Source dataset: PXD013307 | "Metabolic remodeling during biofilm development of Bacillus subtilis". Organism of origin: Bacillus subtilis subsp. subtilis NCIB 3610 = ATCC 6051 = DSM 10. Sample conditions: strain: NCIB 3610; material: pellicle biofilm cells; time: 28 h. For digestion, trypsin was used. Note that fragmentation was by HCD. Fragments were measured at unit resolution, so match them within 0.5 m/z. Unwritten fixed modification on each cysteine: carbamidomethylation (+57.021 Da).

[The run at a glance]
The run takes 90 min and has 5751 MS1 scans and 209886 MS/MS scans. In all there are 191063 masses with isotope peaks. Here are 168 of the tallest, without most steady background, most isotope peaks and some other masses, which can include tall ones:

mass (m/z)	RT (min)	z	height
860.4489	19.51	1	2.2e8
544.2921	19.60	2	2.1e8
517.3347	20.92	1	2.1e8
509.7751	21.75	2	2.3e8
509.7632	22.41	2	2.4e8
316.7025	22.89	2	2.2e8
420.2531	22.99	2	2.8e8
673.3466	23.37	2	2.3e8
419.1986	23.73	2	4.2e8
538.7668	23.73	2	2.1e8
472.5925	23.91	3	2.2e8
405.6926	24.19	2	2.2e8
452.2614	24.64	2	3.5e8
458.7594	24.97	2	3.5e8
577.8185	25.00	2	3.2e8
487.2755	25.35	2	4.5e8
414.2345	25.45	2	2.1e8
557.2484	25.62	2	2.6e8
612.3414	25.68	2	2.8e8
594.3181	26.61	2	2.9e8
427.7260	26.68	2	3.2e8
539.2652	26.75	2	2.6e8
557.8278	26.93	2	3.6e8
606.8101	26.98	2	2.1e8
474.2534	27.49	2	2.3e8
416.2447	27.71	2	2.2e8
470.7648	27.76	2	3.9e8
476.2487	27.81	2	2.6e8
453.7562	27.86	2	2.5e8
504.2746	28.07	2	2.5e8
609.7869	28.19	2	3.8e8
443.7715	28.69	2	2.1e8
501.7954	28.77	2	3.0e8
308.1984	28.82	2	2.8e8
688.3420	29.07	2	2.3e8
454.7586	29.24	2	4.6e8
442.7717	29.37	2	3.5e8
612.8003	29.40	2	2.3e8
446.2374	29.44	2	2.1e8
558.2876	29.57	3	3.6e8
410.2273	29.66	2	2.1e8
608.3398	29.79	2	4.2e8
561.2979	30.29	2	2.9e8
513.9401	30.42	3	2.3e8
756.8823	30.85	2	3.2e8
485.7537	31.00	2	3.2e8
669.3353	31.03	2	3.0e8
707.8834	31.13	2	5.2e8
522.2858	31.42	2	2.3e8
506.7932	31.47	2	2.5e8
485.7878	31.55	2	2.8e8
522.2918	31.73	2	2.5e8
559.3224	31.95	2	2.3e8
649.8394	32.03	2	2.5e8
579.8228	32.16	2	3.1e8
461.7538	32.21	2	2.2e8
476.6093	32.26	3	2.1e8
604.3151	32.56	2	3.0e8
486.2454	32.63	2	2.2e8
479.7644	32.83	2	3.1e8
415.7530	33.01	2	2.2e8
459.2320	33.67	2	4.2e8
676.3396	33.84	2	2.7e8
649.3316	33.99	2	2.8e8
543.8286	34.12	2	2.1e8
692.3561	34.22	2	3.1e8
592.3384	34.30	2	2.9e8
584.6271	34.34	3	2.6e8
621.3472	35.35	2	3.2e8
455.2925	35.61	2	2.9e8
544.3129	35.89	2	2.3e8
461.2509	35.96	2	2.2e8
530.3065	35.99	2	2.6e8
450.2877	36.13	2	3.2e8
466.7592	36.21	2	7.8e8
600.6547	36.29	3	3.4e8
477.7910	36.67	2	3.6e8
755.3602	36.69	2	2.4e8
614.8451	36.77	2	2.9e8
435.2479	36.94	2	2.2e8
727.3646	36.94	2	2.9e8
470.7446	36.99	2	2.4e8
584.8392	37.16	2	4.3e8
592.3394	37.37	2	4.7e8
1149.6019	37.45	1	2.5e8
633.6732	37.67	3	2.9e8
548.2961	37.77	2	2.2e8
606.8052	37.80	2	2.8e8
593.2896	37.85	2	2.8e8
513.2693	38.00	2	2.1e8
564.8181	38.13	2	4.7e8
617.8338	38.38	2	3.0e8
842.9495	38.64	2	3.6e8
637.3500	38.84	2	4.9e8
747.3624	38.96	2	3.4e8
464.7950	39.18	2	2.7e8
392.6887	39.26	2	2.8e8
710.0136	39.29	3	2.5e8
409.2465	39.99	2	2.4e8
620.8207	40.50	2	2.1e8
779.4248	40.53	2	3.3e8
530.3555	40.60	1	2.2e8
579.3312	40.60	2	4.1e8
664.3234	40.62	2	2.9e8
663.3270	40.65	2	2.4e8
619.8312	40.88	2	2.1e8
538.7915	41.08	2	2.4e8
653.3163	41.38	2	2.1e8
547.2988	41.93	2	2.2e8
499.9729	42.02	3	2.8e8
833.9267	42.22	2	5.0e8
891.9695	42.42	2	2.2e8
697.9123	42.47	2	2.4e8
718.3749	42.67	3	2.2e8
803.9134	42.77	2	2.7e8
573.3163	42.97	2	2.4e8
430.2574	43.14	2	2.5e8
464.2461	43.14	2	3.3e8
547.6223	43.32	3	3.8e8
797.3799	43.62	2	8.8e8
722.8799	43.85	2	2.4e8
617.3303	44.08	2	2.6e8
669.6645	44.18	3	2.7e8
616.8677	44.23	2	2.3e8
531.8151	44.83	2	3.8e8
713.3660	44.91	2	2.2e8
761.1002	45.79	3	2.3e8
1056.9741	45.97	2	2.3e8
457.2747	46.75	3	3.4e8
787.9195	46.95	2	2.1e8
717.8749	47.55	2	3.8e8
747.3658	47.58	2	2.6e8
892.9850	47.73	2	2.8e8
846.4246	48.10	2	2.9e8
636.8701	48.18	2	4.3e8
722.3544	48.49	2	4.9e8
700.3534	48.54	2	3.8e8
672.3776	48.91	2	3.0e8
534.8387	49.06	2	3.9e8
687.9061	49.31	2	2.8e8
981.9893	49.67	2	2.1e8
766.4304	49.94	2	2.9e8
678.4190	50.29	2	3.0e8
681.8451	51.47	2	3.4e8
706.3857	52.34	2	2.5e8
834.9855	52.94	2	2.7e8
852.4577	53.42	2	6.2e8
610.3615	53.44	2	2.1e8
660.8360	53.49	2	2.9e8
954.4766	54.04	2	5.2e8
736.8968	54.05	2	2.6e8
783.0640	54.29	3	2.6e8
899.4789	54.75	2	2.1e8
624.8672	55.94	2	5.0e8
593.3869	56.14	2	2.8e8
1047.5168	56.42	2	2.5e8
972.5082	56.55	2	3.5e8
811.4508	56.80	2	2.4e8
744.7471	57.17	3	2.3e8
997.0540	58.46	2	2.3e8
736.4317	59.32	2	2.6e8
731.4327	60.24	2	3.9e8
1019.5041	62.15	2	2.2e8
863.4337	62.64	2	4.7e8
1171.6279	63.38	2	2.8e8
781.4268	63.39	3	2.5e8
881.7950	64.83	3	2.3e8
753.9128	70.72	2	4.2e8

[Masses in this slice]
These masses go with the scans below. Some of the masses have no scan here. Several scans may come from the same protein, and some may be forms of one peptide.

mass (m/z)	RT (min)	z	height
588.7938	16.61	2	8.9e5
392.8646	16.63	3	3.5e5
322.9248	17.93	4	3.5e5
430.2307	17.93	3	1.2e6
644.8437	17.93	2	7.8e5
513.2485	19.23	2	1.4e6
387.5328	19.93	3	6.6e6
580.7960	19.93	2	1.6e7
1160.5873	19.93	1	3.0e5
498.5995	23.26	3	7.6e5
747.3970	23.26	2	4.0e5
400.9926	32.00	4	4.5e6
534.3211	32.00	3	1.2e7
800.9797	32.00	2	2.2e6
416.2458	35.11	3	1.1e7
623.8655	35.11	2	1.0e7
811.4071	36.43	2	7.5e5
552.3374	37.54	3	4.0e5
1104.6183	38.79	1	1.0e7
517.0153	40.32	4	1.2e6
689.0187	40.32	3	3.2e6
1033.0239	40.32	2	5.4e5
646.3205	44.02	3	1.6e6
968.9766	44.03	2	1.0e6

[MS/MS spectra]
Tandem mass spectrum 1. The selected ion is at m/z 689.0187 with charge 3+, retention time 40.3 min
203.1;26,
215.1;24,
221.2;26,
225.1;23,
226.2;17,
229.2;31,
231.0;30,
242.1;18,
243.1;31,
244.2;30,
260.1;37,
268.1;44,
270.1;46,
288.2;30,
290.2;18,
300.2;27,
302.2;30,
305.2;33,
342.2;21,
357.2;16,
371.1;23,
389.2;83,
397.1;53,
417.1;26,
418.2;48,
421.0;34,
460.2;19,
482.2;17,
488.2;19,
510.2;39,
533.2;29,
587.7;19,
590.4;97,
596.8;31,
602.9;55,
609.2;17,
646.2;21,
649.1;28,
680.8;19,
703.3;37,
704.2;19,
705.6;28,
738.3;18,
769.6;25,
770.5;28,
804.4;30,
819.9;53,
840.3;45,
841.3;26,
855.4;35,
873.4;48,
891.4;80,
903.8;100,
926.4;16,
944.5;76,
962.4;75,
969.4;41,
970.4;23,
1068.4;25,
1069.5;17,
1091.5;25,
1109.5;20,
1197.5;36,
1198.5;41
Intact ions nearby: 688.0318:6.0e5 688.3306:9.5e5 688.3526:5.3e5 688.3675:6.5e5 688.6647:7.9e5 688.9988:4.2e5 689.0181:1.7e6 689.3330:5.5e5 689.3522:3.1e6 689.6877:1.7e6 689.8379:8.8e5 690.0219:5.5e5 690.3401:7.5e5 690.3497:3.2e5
Potential peptides:
- KMPAVELVEVEHLGNEDR - firm
Ions assigned:
m/z 215.1: b4 2+
m/z 242.1: b2-H2O
m/z 260.1: b2
m/z 290.2: y2
m/z 357.2: b3
m/z 533.2: y4
m/z 602.9: y16 3+
m/z 649.1: y11 2+
m/z 703.3: y6
m/z 704.2: y6 13C
m/z 705.6: y12 2+
m/z 738.3: b13 2+
m/z 840.3: y7
m/z 841.3: y7 13C
m/z 855.4: y15 2+
m/z 903.8: y16 2+
m/z 969.4: y8
m/z 970.4: y8 13C
m/z 1068.4: y9
m/z 1069.5: y9 13C
m/z 1197.5: y10

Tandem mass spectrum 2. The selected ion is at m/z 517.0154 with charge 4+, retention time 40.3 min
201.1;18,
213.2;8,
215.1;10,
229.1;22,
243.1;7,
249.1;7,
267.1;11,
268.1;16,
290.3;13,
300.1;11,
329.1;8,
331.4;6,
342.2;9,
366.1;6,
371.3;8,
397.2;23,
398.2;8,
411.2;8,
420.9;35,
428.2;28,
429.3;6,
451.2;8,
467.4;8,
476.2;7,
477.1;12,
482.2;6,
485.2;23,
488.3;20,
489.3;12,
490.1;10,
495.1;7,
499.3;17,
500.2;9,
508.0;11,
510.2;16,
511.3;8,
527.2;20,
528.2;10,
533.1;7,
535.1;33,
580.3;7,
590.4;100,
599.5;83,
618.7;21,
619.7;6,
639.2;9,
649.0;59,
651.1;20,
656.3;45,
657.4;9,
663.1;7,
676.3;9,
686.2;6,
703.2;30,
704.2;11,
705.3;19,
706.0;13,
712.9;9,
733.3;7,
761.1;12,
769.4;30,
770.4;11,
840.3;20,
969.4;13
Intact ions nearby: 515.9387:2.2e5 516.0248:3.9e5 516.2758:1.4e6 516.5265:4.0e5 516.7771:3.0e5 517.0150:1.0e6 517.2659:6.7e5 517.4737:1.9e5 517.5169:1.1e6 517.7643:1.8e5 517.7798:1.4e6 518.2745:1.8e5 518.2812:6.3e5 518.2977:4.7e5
Same neutral mass as scan 1, at another charge and at about the same time. Shared peaks include scan 1's y4, y6, y7, y8, y11 2+ and y12 2+.
Potential peptides:
- KMPAVELVEVEHLGNEDR - firm
Ions assigned:
m/z 243.1: b2-NH3
m/z 267.1: y4 2+
m/z 420.9: y7 2+
m/z 428.2: b4
m/z 429.3: b4 13C
m/z 485.2: y8 2+
m/z 499.3: b9 2+ or a5
m/z 527.2: b5
m/z 533.1: y4
m/z 535.1: y9 2+
m/z 590.4: y5
m/z 599.5: y10 2+
m/z 649.0: y11 2+
m/z 656.3: b6
m/z 657.4: b6 13C
m/z 703.2: y6
m/z 704.2: y6 13C
m/z 705.3: y12 2+
m/z 769.4: b7
m/z 770.4: b7 13C
m/z 840.3: y7
m/z 969.4: y8

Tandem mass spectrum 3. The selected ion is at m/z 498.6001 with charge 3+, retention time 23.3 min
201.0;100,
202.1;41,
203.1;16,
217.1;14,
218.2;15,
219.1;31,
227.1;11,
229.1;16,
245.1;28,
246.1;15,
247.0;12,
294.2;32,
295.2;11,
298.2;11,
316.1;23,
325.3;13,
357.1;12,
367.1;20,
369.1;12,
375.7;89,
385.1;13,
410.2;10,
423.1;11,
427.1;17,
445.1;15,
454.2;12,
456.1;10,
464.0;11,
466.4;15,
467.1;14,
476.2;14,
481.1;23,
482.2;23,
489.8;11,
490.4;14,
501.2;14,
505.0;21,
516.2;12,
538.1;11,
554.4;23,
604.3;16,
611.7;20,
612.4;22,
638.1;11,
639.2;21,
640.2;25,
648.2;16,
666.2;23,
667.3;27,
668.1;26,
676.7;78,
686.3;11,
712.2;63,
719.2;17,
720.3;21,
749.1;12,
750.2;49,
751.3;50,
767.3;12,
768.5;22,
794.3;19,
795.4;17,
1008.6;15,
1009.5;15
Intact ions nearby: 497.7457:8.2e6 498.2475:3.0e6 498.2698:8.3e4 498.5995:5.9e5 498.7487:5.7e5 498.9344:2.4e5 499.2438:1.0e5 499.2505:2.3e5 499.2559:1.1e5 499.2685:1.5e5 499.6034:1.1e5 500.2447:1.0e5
Potential peptides:
- AAEDVTIKKDEFK - firm
Ions assigned:
m/z 294.2: y2
m/z 369.1: b4-H2O
m/z 423.1: y3
m/z 454.2: y7 2+
m/z 505.0: y8 2+
m/z 538.1: y4
m/z 554.4: y9 2+
m/z 611.7: y10 2+
m/z 666.2: y5
m/z 676.7: y11 2+
m/z 712.2: y12 2+
m/z 794.3: y6
m/z 1008.6: y8

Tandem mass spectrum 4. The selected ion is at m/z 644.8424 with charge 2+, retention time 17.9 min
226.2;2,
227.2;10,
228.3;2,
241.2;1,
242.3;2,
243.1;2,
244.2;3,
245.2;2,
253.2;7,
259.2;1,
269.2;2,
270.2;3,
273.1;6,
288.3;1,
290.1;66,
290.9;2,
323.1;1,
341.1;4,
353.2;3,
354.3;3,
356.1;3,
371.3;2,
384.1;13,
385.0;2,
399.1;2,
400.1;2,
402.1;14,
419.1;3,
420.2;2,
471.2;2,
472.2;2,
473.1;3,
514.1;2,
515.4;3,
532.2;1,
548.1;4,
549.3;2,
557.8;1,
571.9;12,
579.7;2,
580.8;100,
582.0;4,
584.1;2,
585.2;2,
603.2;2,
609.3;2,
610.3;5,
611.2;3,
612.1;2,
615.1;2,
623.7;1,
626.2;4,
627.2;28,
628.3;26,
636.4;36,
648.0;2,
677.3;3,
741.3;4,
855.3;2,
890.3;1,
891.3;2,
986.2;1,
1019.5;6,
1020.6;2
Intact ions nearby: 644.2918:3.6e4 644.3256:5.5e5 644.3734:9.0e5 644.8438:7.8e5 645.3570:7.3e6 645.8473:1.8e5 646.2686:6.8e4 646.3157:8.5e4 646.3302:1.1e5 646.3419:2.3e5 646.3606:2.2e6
Potential peptides:
- IRENVENMRK - firm
Ions assigned:
m/z 242.3: a2
m/z 253.2: b2-NH3
m/z 270.2: b2
m/z 548.1: y4
m/z 549.3: y4 13C
m/z 571.9: b9 2+
m/z 677.3: y5
m/z 741.3: b6
m/z 855.3: b7
m/z 1019.5: y8
m/z 1020.6: y8 13C

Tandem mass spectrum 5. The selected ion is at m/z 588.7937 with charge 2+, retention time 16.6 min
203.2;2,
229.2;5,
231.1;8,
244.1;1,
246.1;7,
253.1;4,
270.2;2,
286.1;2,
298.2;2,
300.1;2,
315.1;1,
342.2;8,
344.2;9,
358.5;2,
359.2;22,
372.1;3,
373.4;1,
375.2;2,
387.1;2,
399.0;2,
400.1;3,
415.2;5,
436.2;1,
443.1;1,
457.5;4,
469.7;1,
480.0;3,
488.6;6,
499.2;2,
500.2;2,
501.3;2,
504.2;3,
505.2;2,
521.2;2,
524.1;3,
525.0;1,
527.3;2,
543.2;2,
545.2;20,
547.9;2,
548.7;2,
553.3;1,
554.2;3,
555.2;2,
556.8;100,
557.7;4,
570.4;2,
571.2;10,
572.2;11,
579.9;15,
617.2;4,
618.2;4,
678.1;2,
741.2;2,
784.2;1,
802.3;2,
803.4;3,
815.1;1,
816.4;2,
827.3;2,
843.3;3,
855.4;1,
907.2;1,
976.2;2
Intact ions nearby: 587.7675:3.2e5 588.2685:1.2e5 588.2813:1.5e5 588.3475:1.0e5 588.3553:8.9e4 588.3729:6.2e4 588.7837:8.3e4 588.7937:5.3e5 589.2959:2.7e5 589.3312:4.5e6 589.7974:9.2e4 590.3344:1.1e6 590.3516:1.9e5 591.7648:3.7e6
Potential peptides:
- IRENVENM[Oxidation]R - good
Ions assigned:
m/z 253.1: b2-NH3
m/z 270.2: b2
m/z 399.0: b3
m/z 579.9: parent-H2O 2+
m/z 741.2: b6

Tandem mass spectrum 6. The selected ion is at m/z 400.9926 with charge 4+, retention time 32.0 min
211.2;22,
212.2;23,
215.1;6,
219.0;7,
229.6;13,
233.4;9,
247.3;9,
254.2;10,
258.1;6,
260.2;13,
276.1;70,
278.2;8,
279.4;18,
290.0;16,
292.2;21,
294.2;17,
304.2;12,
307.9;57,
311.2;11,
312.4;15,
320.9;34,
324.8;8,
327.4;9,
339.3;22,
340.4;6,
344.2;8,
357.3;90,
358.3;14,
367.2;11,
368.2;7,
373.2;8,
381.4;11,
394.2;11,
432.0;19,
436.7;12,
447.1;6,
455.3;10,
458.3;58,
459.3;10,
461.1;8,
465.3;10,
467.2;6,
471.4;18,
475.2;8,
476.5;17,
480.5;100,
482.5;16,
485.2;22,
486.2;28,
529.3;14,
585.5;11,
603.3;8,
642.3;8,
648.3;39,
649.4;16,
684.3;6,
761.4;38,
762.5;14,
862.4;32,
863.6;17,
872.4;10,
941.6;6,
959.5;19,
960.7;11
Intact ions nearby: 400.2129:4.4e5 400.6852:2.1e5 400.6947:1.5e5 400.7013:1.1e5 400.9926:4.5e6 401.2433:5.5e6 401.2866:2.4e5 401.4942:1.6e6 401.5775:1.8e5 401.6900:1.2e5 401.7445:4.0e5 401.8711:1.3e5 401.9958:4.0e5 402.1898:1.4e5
Potential peptides:
- GVM[Oxidation]KPIPTLYKPLK - firm
Ions assigned:
m/z 260.2: y2
m/z 276.1: a3
m/z 304.2: b3
m/z 324.8: y5 2+
m/z 357.3: y3
m/z 358.3: y3 13C
m/z 381.4: y6 2+
m/z 432.0: y7 2+
m/z 467.2: y4-H2O
m/z 480.5: y8 2+
m/z 485.2: y4
m/z 529.3: b5
m/z 585.5: y10 2+
m/z 642.3: b6
m/z 648.3: y5
m/z 761.4: y6
m/z 762.5: y6 13C
m/z 862.4: y7
m/z 863.6: y7 13C
m/z 941.6: y8-H2O
m/z 959.5: y8
m/z 960.7: y8 13C

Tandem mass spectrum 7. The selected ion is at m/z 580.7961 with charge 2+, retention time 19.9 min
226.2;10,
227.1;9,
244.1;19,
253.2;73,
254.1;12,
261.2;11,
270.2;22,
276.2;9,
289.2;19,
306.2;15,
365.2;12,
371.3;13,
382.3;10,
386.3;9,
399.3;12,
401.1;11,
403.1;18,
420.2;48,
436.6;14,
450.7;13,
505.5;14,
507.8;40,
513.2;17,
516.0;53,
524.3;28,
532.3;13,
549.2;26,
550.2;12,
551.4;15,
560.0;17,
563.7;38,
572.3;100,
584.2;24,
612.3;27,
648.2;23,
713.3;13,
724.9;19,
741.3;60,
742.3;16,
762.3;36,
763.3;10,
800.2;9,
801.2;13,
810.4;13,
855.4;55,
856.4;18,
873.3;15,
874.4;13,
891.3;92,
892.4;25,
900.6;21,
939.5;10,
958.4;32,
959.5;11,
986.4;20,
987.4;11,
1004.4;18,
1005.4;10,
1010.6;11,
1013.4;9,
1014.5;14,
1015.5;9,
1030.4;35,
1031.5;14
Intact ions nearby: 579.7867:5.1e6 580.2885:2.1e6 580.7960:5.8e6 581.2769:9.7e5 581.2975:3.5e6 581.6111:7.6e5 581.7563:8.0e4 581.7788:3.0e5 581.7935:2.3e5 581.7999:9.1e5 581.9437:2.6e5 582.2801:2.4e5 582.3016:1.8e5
Compared with scan 5, the neutral mass is about 16.00 Da lighter. Shared peaks include that scan's b2, b3 and b6.
Potential peptides:
- IRENVENMR - firm
Ions assigned:
m/z 253.2: b2-NH3
m/z 270.2: b2
m/z 306.2: y2
m/z 371.3: a3 or b6 2+
m/z 399.3: b3
m/z 403.1: y3-NH3
m/z 420.2: y3
m/z 513.2: b4
m/z 524.3: y8 2+
m/z 549.2: y4
m/z 550.2: y4 13C
m/z 612.3: b5
m/z 648.2: y5
m/z 741.3: b6
m/z 742.3: b6 13C
m/z 762.3: y6
m/z 763.3: y6 13C
m/z 855.4: b7
m/z 856.4: b7 13C
m/z 891.3: y7
m/z 892.4: y7 13C
m/z 986.4: b8
m/z 987.4: b8 13C
m/z 1030.4: y8-NH3
m/z 1031.5: y8-NH3 13C

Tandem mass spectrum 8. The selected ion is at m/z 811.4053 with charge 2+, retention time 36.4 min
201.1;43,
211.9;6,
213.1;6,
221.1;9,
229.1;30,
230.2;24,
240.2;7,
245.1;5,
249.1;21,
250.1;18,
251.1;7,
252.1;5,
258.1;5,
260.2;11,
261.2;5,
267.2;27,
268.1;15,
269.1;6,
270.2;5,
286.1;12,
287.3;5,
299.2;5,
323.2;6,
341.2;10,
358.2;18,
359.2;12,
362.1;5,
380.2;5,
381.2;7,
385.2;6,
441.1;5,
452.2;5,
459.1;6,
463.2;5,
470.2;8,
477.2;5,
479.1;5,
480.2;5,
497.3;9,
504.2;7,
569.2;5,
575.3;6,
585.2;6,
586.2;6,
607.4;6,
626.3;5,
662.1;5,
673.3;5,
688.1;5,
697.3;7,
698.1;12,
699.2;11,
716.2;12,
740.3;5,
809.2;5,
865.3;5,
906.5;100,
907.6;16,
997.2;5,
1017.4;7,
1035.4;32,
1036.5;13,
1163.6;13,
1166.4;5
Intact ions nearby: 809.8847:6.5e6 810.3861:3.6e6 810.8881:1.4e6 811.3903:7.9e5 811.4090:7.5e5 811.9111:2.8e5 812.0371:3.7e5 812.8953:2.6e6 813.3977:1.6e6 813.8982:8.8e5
Potential peptides:
- DIETKEPFSASIER - firm
Ions assigned:
m/z 201.1: a2
m/z 229.1: b2
m/z 286.1: y2-H2O
m/z 358.2: b3
m/z 504.2: y4
m/z 575.3: y5
m/z 716.2: b6
m/z 906.5: y8
m/z 907.6: y8 13C
m/z 1017.4: y9-H2O
m/z 1035.4: y9
m/z 1036.5: y9 13C
m/z 1163.6: y10

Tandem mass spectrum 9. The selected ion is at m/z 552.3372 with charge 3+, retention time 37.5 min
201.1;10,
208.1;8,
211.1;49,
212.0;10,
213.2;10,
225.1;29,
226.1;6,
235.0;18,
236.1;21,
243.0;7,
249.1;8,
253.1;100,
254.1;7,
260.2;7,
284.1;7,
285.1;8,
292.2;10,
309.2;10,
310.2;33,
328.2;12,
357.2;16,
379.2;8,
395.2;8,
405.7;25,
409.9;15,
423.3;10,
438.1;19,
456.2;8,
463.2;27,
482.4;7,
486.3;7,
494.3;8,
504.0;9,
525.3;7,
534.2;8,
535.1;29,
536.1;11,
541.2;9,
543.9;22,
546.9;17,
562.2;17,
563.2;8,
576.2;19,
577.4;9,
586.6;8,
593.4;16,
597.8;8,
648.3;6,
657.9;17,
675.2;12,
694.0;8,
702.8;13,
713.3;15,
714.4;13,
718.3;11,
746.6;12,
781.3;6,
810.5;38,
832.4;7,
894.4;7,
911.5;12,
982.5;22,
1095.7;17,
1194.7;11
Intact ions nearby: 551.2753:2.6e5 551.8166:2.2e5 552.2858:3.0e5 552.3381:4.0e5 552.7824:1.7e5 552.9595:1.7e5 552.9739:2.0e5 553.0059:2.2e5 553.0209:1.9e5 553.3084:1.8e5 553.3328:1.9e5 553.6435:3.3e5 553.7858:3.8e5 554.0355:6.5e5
Potential peptides:
- GVMK[Butyryl]PIPTLYKPLK - speculative
Ions assigned:
m/z 260.2: y2
m/z 292.2: b5 2+
m/z 357.2: y3
m/z 486.3: b4
m/z 504.0: b13 3+ or b9 2+
m/z 648.3: y5
m/z 894.4: b8

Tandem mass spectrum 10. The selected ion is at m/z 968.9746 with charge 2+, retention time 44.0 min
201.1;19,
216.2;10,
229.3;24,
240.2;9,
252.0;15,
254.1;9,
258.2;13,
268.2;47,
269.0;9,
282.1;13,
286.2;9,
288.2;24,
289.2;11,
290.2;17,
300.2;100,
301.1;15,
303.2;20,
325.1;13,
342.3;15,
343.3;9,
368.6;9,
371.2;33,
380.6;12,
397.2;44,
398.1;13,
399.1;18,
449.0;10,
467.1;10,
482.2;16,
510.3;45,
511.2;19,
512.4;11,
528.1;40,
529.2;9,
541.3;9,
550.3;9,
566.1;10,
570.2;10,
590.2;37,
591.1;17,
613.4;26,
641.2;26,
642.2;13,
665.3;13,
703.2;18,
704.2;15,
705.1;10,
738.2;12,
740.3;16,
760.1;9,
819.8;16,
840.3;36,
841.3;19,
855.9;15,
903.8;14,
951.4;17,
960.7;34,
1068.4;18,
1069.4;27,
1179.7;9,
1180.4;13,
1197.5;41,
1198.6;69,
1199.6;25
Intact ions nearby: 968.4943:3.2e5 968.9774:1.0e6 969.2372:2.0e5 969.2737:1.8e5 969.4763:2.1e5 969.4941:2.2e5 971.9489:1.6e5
Compared with scan 2, this peptide measures about 128.10 Da lighter. The peaks in common include that scan's y5, y6 and y7. Moved by the same mass: scan 2's b4 to 300.2 (b3 here), b5 to 399.1 (b4 here), b6 to 528.1 (b5 here), b7 to 641.2 (b6 here).
Potential peptides:
- MPAVELVEVEHLGNEDR - firm
Ions assigned:
m/z 201.1: a2
m/z 229.3: b2
m/z 282.1: b3-H2O
m/z 290.2: y2
m/z 300.2: b3
m/z 371.2: a4
m/z 399.1: b4
m/z 510.3: b5-H2O
m/z 511.2: b5-H2O 13C
m/z 528.1: b5
m/z 529.2: b5 13C
m/z 590.2: y5
m/z 591.1: y5 13C
m/z 613.4: a6
m/z 641.2: b6
m/z 642.2: b6 13C
m/z 703.2: y6
m/z 740.3: b7
m/z 840.3: y7
m/z 841.3: y7 13C
m/z 960.7: parent-NH3 2+
m/z 1068.4: y9
m/z 1180.4: y10-NH3
m/z 1197.5: y10

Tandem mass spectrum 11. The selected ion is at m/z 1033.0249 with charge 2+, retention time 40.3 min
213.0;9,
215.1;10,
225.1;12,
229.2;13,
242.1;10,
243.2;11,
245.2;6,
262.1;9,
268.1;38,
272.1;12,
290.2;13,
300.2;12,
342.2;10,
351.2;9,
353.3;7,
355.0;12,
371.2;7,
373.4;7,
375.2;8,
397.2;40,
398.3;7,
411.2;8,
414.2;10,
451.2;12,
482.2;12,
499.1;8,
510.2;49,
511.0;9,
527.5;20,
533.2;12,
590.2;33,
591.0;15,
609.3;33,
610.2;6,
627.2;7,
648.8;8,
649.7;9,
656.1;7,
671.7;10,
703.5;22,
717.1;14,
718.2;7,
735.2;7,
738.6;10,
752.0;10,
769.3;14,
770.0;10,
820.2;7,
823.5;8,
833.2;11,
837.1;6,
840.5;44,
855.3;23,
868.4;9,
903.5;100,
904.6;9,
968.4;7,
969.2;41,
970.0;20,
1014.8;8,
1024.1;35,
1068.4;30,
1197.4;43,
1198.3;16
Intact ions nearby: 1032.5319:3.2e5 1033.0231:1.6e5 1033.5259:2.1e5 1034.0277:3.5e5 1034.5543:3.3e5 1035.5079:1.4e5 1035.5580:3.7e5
The same neutral mass as scan 1, at another charge and at about the same time. Shared peaks include that scan's y2, y4, y6, y7, y9, y10, y11 2+ and y16 2+.
Potential peptides:
- KMPAVELVEVEHLGNEDR - firm
Ions assigned:
m/z 242.1: b2-H2O
m/z 272.1: y2-H2O
m/z 290.2: y2
m/z 411.2: b4-NH3
m/z 499.1: a5 or b9 2+
m/z 510.2: b5-NH3
m/z 511.0: b5-NH3 13C
m/z 533.2: y4
m/z 590.2: y5
m/z 591.0: y5 13C
m/z 648.8: y11 2+
m/z 656.1: b6
m/z 703.5: y6
m/z 738.6: b13 2+
m/z 769.3: b7
m/z 770.0: y13 2+
m/z 840.5: y7
m/z 868.4: b8
m/z 903.5: y16 2+
m/z 969.2: y8 or y17 2+
m/z 1024.1: parent-H2O 2+
m/z 1068.4: y9
m/z 1197.4: y10
m/z 1198.3: y10 13C

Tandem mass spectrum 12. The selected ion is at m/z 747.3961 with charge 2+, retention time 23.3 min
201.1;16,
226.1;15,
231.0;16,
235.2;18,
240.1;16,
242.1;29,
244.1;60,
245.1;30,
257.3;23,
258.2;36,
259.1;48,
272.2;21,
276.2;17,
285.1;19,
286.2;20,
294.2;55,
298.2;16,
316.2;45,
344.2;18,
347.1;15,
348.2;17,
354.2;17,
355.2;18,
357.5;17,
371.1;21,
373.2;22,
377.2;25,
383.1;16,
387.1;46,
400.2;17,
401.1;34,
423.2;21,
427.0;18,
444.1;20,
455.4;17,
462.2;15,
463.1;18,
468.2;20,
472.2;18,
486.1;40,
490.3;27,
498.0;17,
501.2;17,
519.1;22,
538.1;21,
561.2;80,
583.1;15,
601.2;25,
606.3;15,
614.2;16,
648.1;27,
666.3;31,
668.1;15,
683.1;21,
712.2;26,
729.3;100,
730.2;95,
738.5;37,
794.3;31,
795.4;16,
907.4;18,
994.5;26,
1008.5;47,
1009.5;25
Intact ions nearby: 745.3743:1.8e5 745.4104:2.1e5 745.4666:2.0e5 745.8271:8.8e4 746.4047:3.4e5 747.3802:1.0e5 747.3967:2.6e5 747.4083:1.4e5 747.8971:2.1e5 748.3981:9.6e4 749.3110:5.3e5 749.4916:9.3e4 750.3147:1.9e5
The same neutral mass as scan 3, in a different charge state and at about the same time. Shared peaks include scan 3's y2, y3, y4, y5, y6 and y8.
Potential peptides:
- AAEDVTIKKDEFK - firm
Ions assigned:
m/z 244.1: a3
m/z 272.2: b3
m/z 276.2: y2-H2O
m/z 294.2: y2
m/z 387.1: b4
m/z 423.2: y3
m/z 468.2: b5-H2O
m/z 486.1: b5
m/z 538.1: y4
m/z 666.3: y5
m/z 738.5: parent-H2O 2+
m/z 794.3: y6
m/z 795.4: y6 13C
m/z 907.4: y7
m/z 1008.5: y8
m/z 1009.5: y8 13C

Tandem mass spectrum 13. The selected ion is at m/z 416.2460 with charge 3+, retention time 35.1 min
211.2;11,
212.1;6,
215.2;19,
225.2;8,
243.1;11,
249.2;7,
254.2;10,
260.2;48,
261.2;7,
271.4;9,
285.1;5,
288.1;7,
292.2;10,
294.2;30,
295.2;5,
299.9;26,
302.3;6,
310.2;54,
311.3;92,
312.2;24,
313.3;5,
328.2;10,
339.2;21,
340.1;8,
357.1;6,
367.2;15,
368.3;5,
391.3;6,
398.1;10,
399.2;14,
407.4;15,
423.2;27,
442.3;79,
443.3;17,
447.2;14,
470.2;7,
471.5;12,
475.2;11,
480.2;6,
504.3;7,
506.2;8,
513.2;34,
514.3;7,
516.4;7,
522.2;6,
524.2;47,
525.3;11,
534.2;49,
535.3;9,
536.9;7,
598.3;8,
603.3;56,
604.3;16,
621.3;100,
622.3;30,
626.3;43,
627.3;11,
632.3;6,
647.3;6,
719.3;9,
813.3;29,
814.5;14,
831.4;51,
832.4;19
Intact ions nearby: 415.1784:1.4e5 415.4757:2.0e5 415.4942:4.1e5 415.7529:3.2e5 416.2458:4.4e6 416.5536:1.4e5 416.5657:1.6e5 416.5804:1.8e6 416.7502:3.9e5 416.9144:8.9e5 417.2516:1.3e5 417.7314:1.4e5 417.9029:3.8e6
Potential peptides:
- GVMKPIPTLYK - firm
Ions assigned:
m/z 260.2: a3
m/z 288.1: b3
m/z 292.2: y2-H2O
m/z 310.2: y2
m/z 311.3: y5 2+
m/z 398.1: b4-H2O
m/z 399.2: b4-NH3
m/z 423.2: y3
m/z 480.2: y8 2+
m/z 506.2: y4-H2O
m/z 513.2: b5
m/z 514.3: b5 13C
m/z 524.2: y4
m/z 525.3: y4 13C
m/z 621.3: y5
m/z 622.3: y5 13C
m/z 626.3: b6
m/z 627.3: b6 13C
m/z 831.4: y7
m/z 832.4: y7 13C

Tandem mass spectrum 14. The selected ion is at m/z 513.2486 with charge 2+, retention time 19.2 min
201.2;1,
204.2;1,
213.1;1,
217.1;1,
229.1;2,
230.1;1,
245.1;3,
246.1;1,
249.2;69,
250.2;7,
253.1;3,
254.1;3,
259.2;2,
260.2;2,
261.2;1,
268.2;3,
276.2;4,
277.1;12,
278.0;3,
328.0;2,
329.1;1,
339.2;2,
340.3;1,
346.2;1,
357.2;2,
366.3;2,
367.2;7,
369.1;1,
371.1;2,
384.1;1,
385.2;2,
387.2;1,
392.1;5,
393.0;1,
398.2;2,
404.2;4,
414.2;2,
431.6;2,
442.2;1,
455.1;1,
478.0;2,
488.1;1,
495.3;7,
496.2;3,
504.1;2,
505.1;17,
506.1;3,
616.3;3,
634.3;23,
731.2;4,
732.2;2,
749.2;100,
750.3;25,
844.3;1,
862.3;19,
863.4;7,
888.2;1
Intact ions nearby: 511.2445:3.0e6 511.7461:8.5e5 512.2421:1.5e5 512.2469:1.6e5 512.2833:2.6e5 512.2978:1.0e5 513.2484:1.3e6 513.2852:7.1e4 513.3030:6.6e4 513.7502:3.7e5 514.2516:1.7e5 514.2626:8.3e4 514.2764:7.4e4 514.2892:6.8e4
Potential peptides:
- YLDETQTR - firm
Ions assigned:
m/z 249.2: a2
m/z 253.1: y4 2+
m/z 276.2: y2
m/z 277.1: b2
m/z 392.1: b3
m/z 393.0: b3 13C
m/z 404.2: y3
m/z 505.1: y4
m/z 506.1: y4 13C
m/z 616.3: y5-H2O
m/z 634.3: y5
m/z 731.2: y6-H2O
m/z 749.2: y6
m/z 862.3: y7
m/z 863.4: y7 13C

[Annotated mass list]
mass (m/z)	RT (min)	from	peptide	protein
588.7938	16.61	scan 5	IRENVENM[Oxidation]R	aroC
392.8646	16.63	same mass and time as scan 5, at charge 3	IRENVENM[Oxidation]R	aroC
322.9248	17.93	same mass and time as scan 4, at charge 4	IRENVENMRK	aroC
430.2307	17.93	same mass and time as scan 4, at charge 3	IRENVENMRK	aroC
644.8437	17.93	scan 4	IRENVENMRK	aroC
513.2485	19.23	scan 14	YLDETQTR	yncF (or a close relative)
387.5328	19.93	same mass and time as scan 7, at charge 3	IRENVENMR	aroC
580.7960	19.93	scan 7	IRENVENMR	aroC
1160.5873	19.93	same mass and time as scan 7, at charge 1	IRENVENMR	aroC
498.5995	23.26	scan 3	AAEDVTIKKDEFK	yncF
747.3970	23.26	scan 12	AAEDVTIKKDEFK	yncF
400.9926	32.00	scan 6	GVM[Oxidation]KPIPTLYKPLK	aroC
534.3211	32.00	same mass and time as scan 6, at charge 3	GVM[Oxidation]KPIPTLYKPLK	aroC
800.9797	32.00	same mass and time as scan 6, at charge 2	GVM[Oxidation]KPIPTLYKPLK	aroC
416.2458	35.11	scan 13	GVMKPIPTLYK	aroC
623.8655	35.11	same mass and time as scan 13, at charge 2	GVMKPIPTLYK	aroC
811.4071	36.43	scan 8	DIETKEPFSASIER	aroC
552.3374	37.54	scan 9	GVMK[Butyryl]PIPTLYKPLK (only a guess)	aroC, if the peptide is right
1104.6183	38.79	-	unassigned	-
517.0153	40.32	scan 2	KMPAVELVEVEHLGNEDR	yncF
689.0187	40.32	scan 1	KMPAVELVEVEHLGNEDR	yncF
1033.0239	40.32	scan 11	KMPAVELVEVEHLGNEDR	yncF
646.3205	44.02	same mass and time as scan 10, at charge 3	MPAVELVEVEHLGNEDR	yncF
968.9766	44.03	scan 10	MPAVELVEVEHLGNEDR	yncF

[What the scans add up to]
- Scans 1, 2, 3, 10, 11, 12 and 14: 4 peptides of Deoxyuridine 5'-triphosphate nucleotidohydrolase YncF (yncF, O31801). These scans cover residues 9-16, 30-42 and 118-135 of its 144 residues. 1 of the peptides could also come from a close relative.
- Scans 4, 5, 6, 7, 8 and 13: 5 peptides of Chorismate synthase (aroC, P31104). These scans cover residues 310-323, 326-339 and 376-385 of its 390 residues. Scan 9 may belong here too.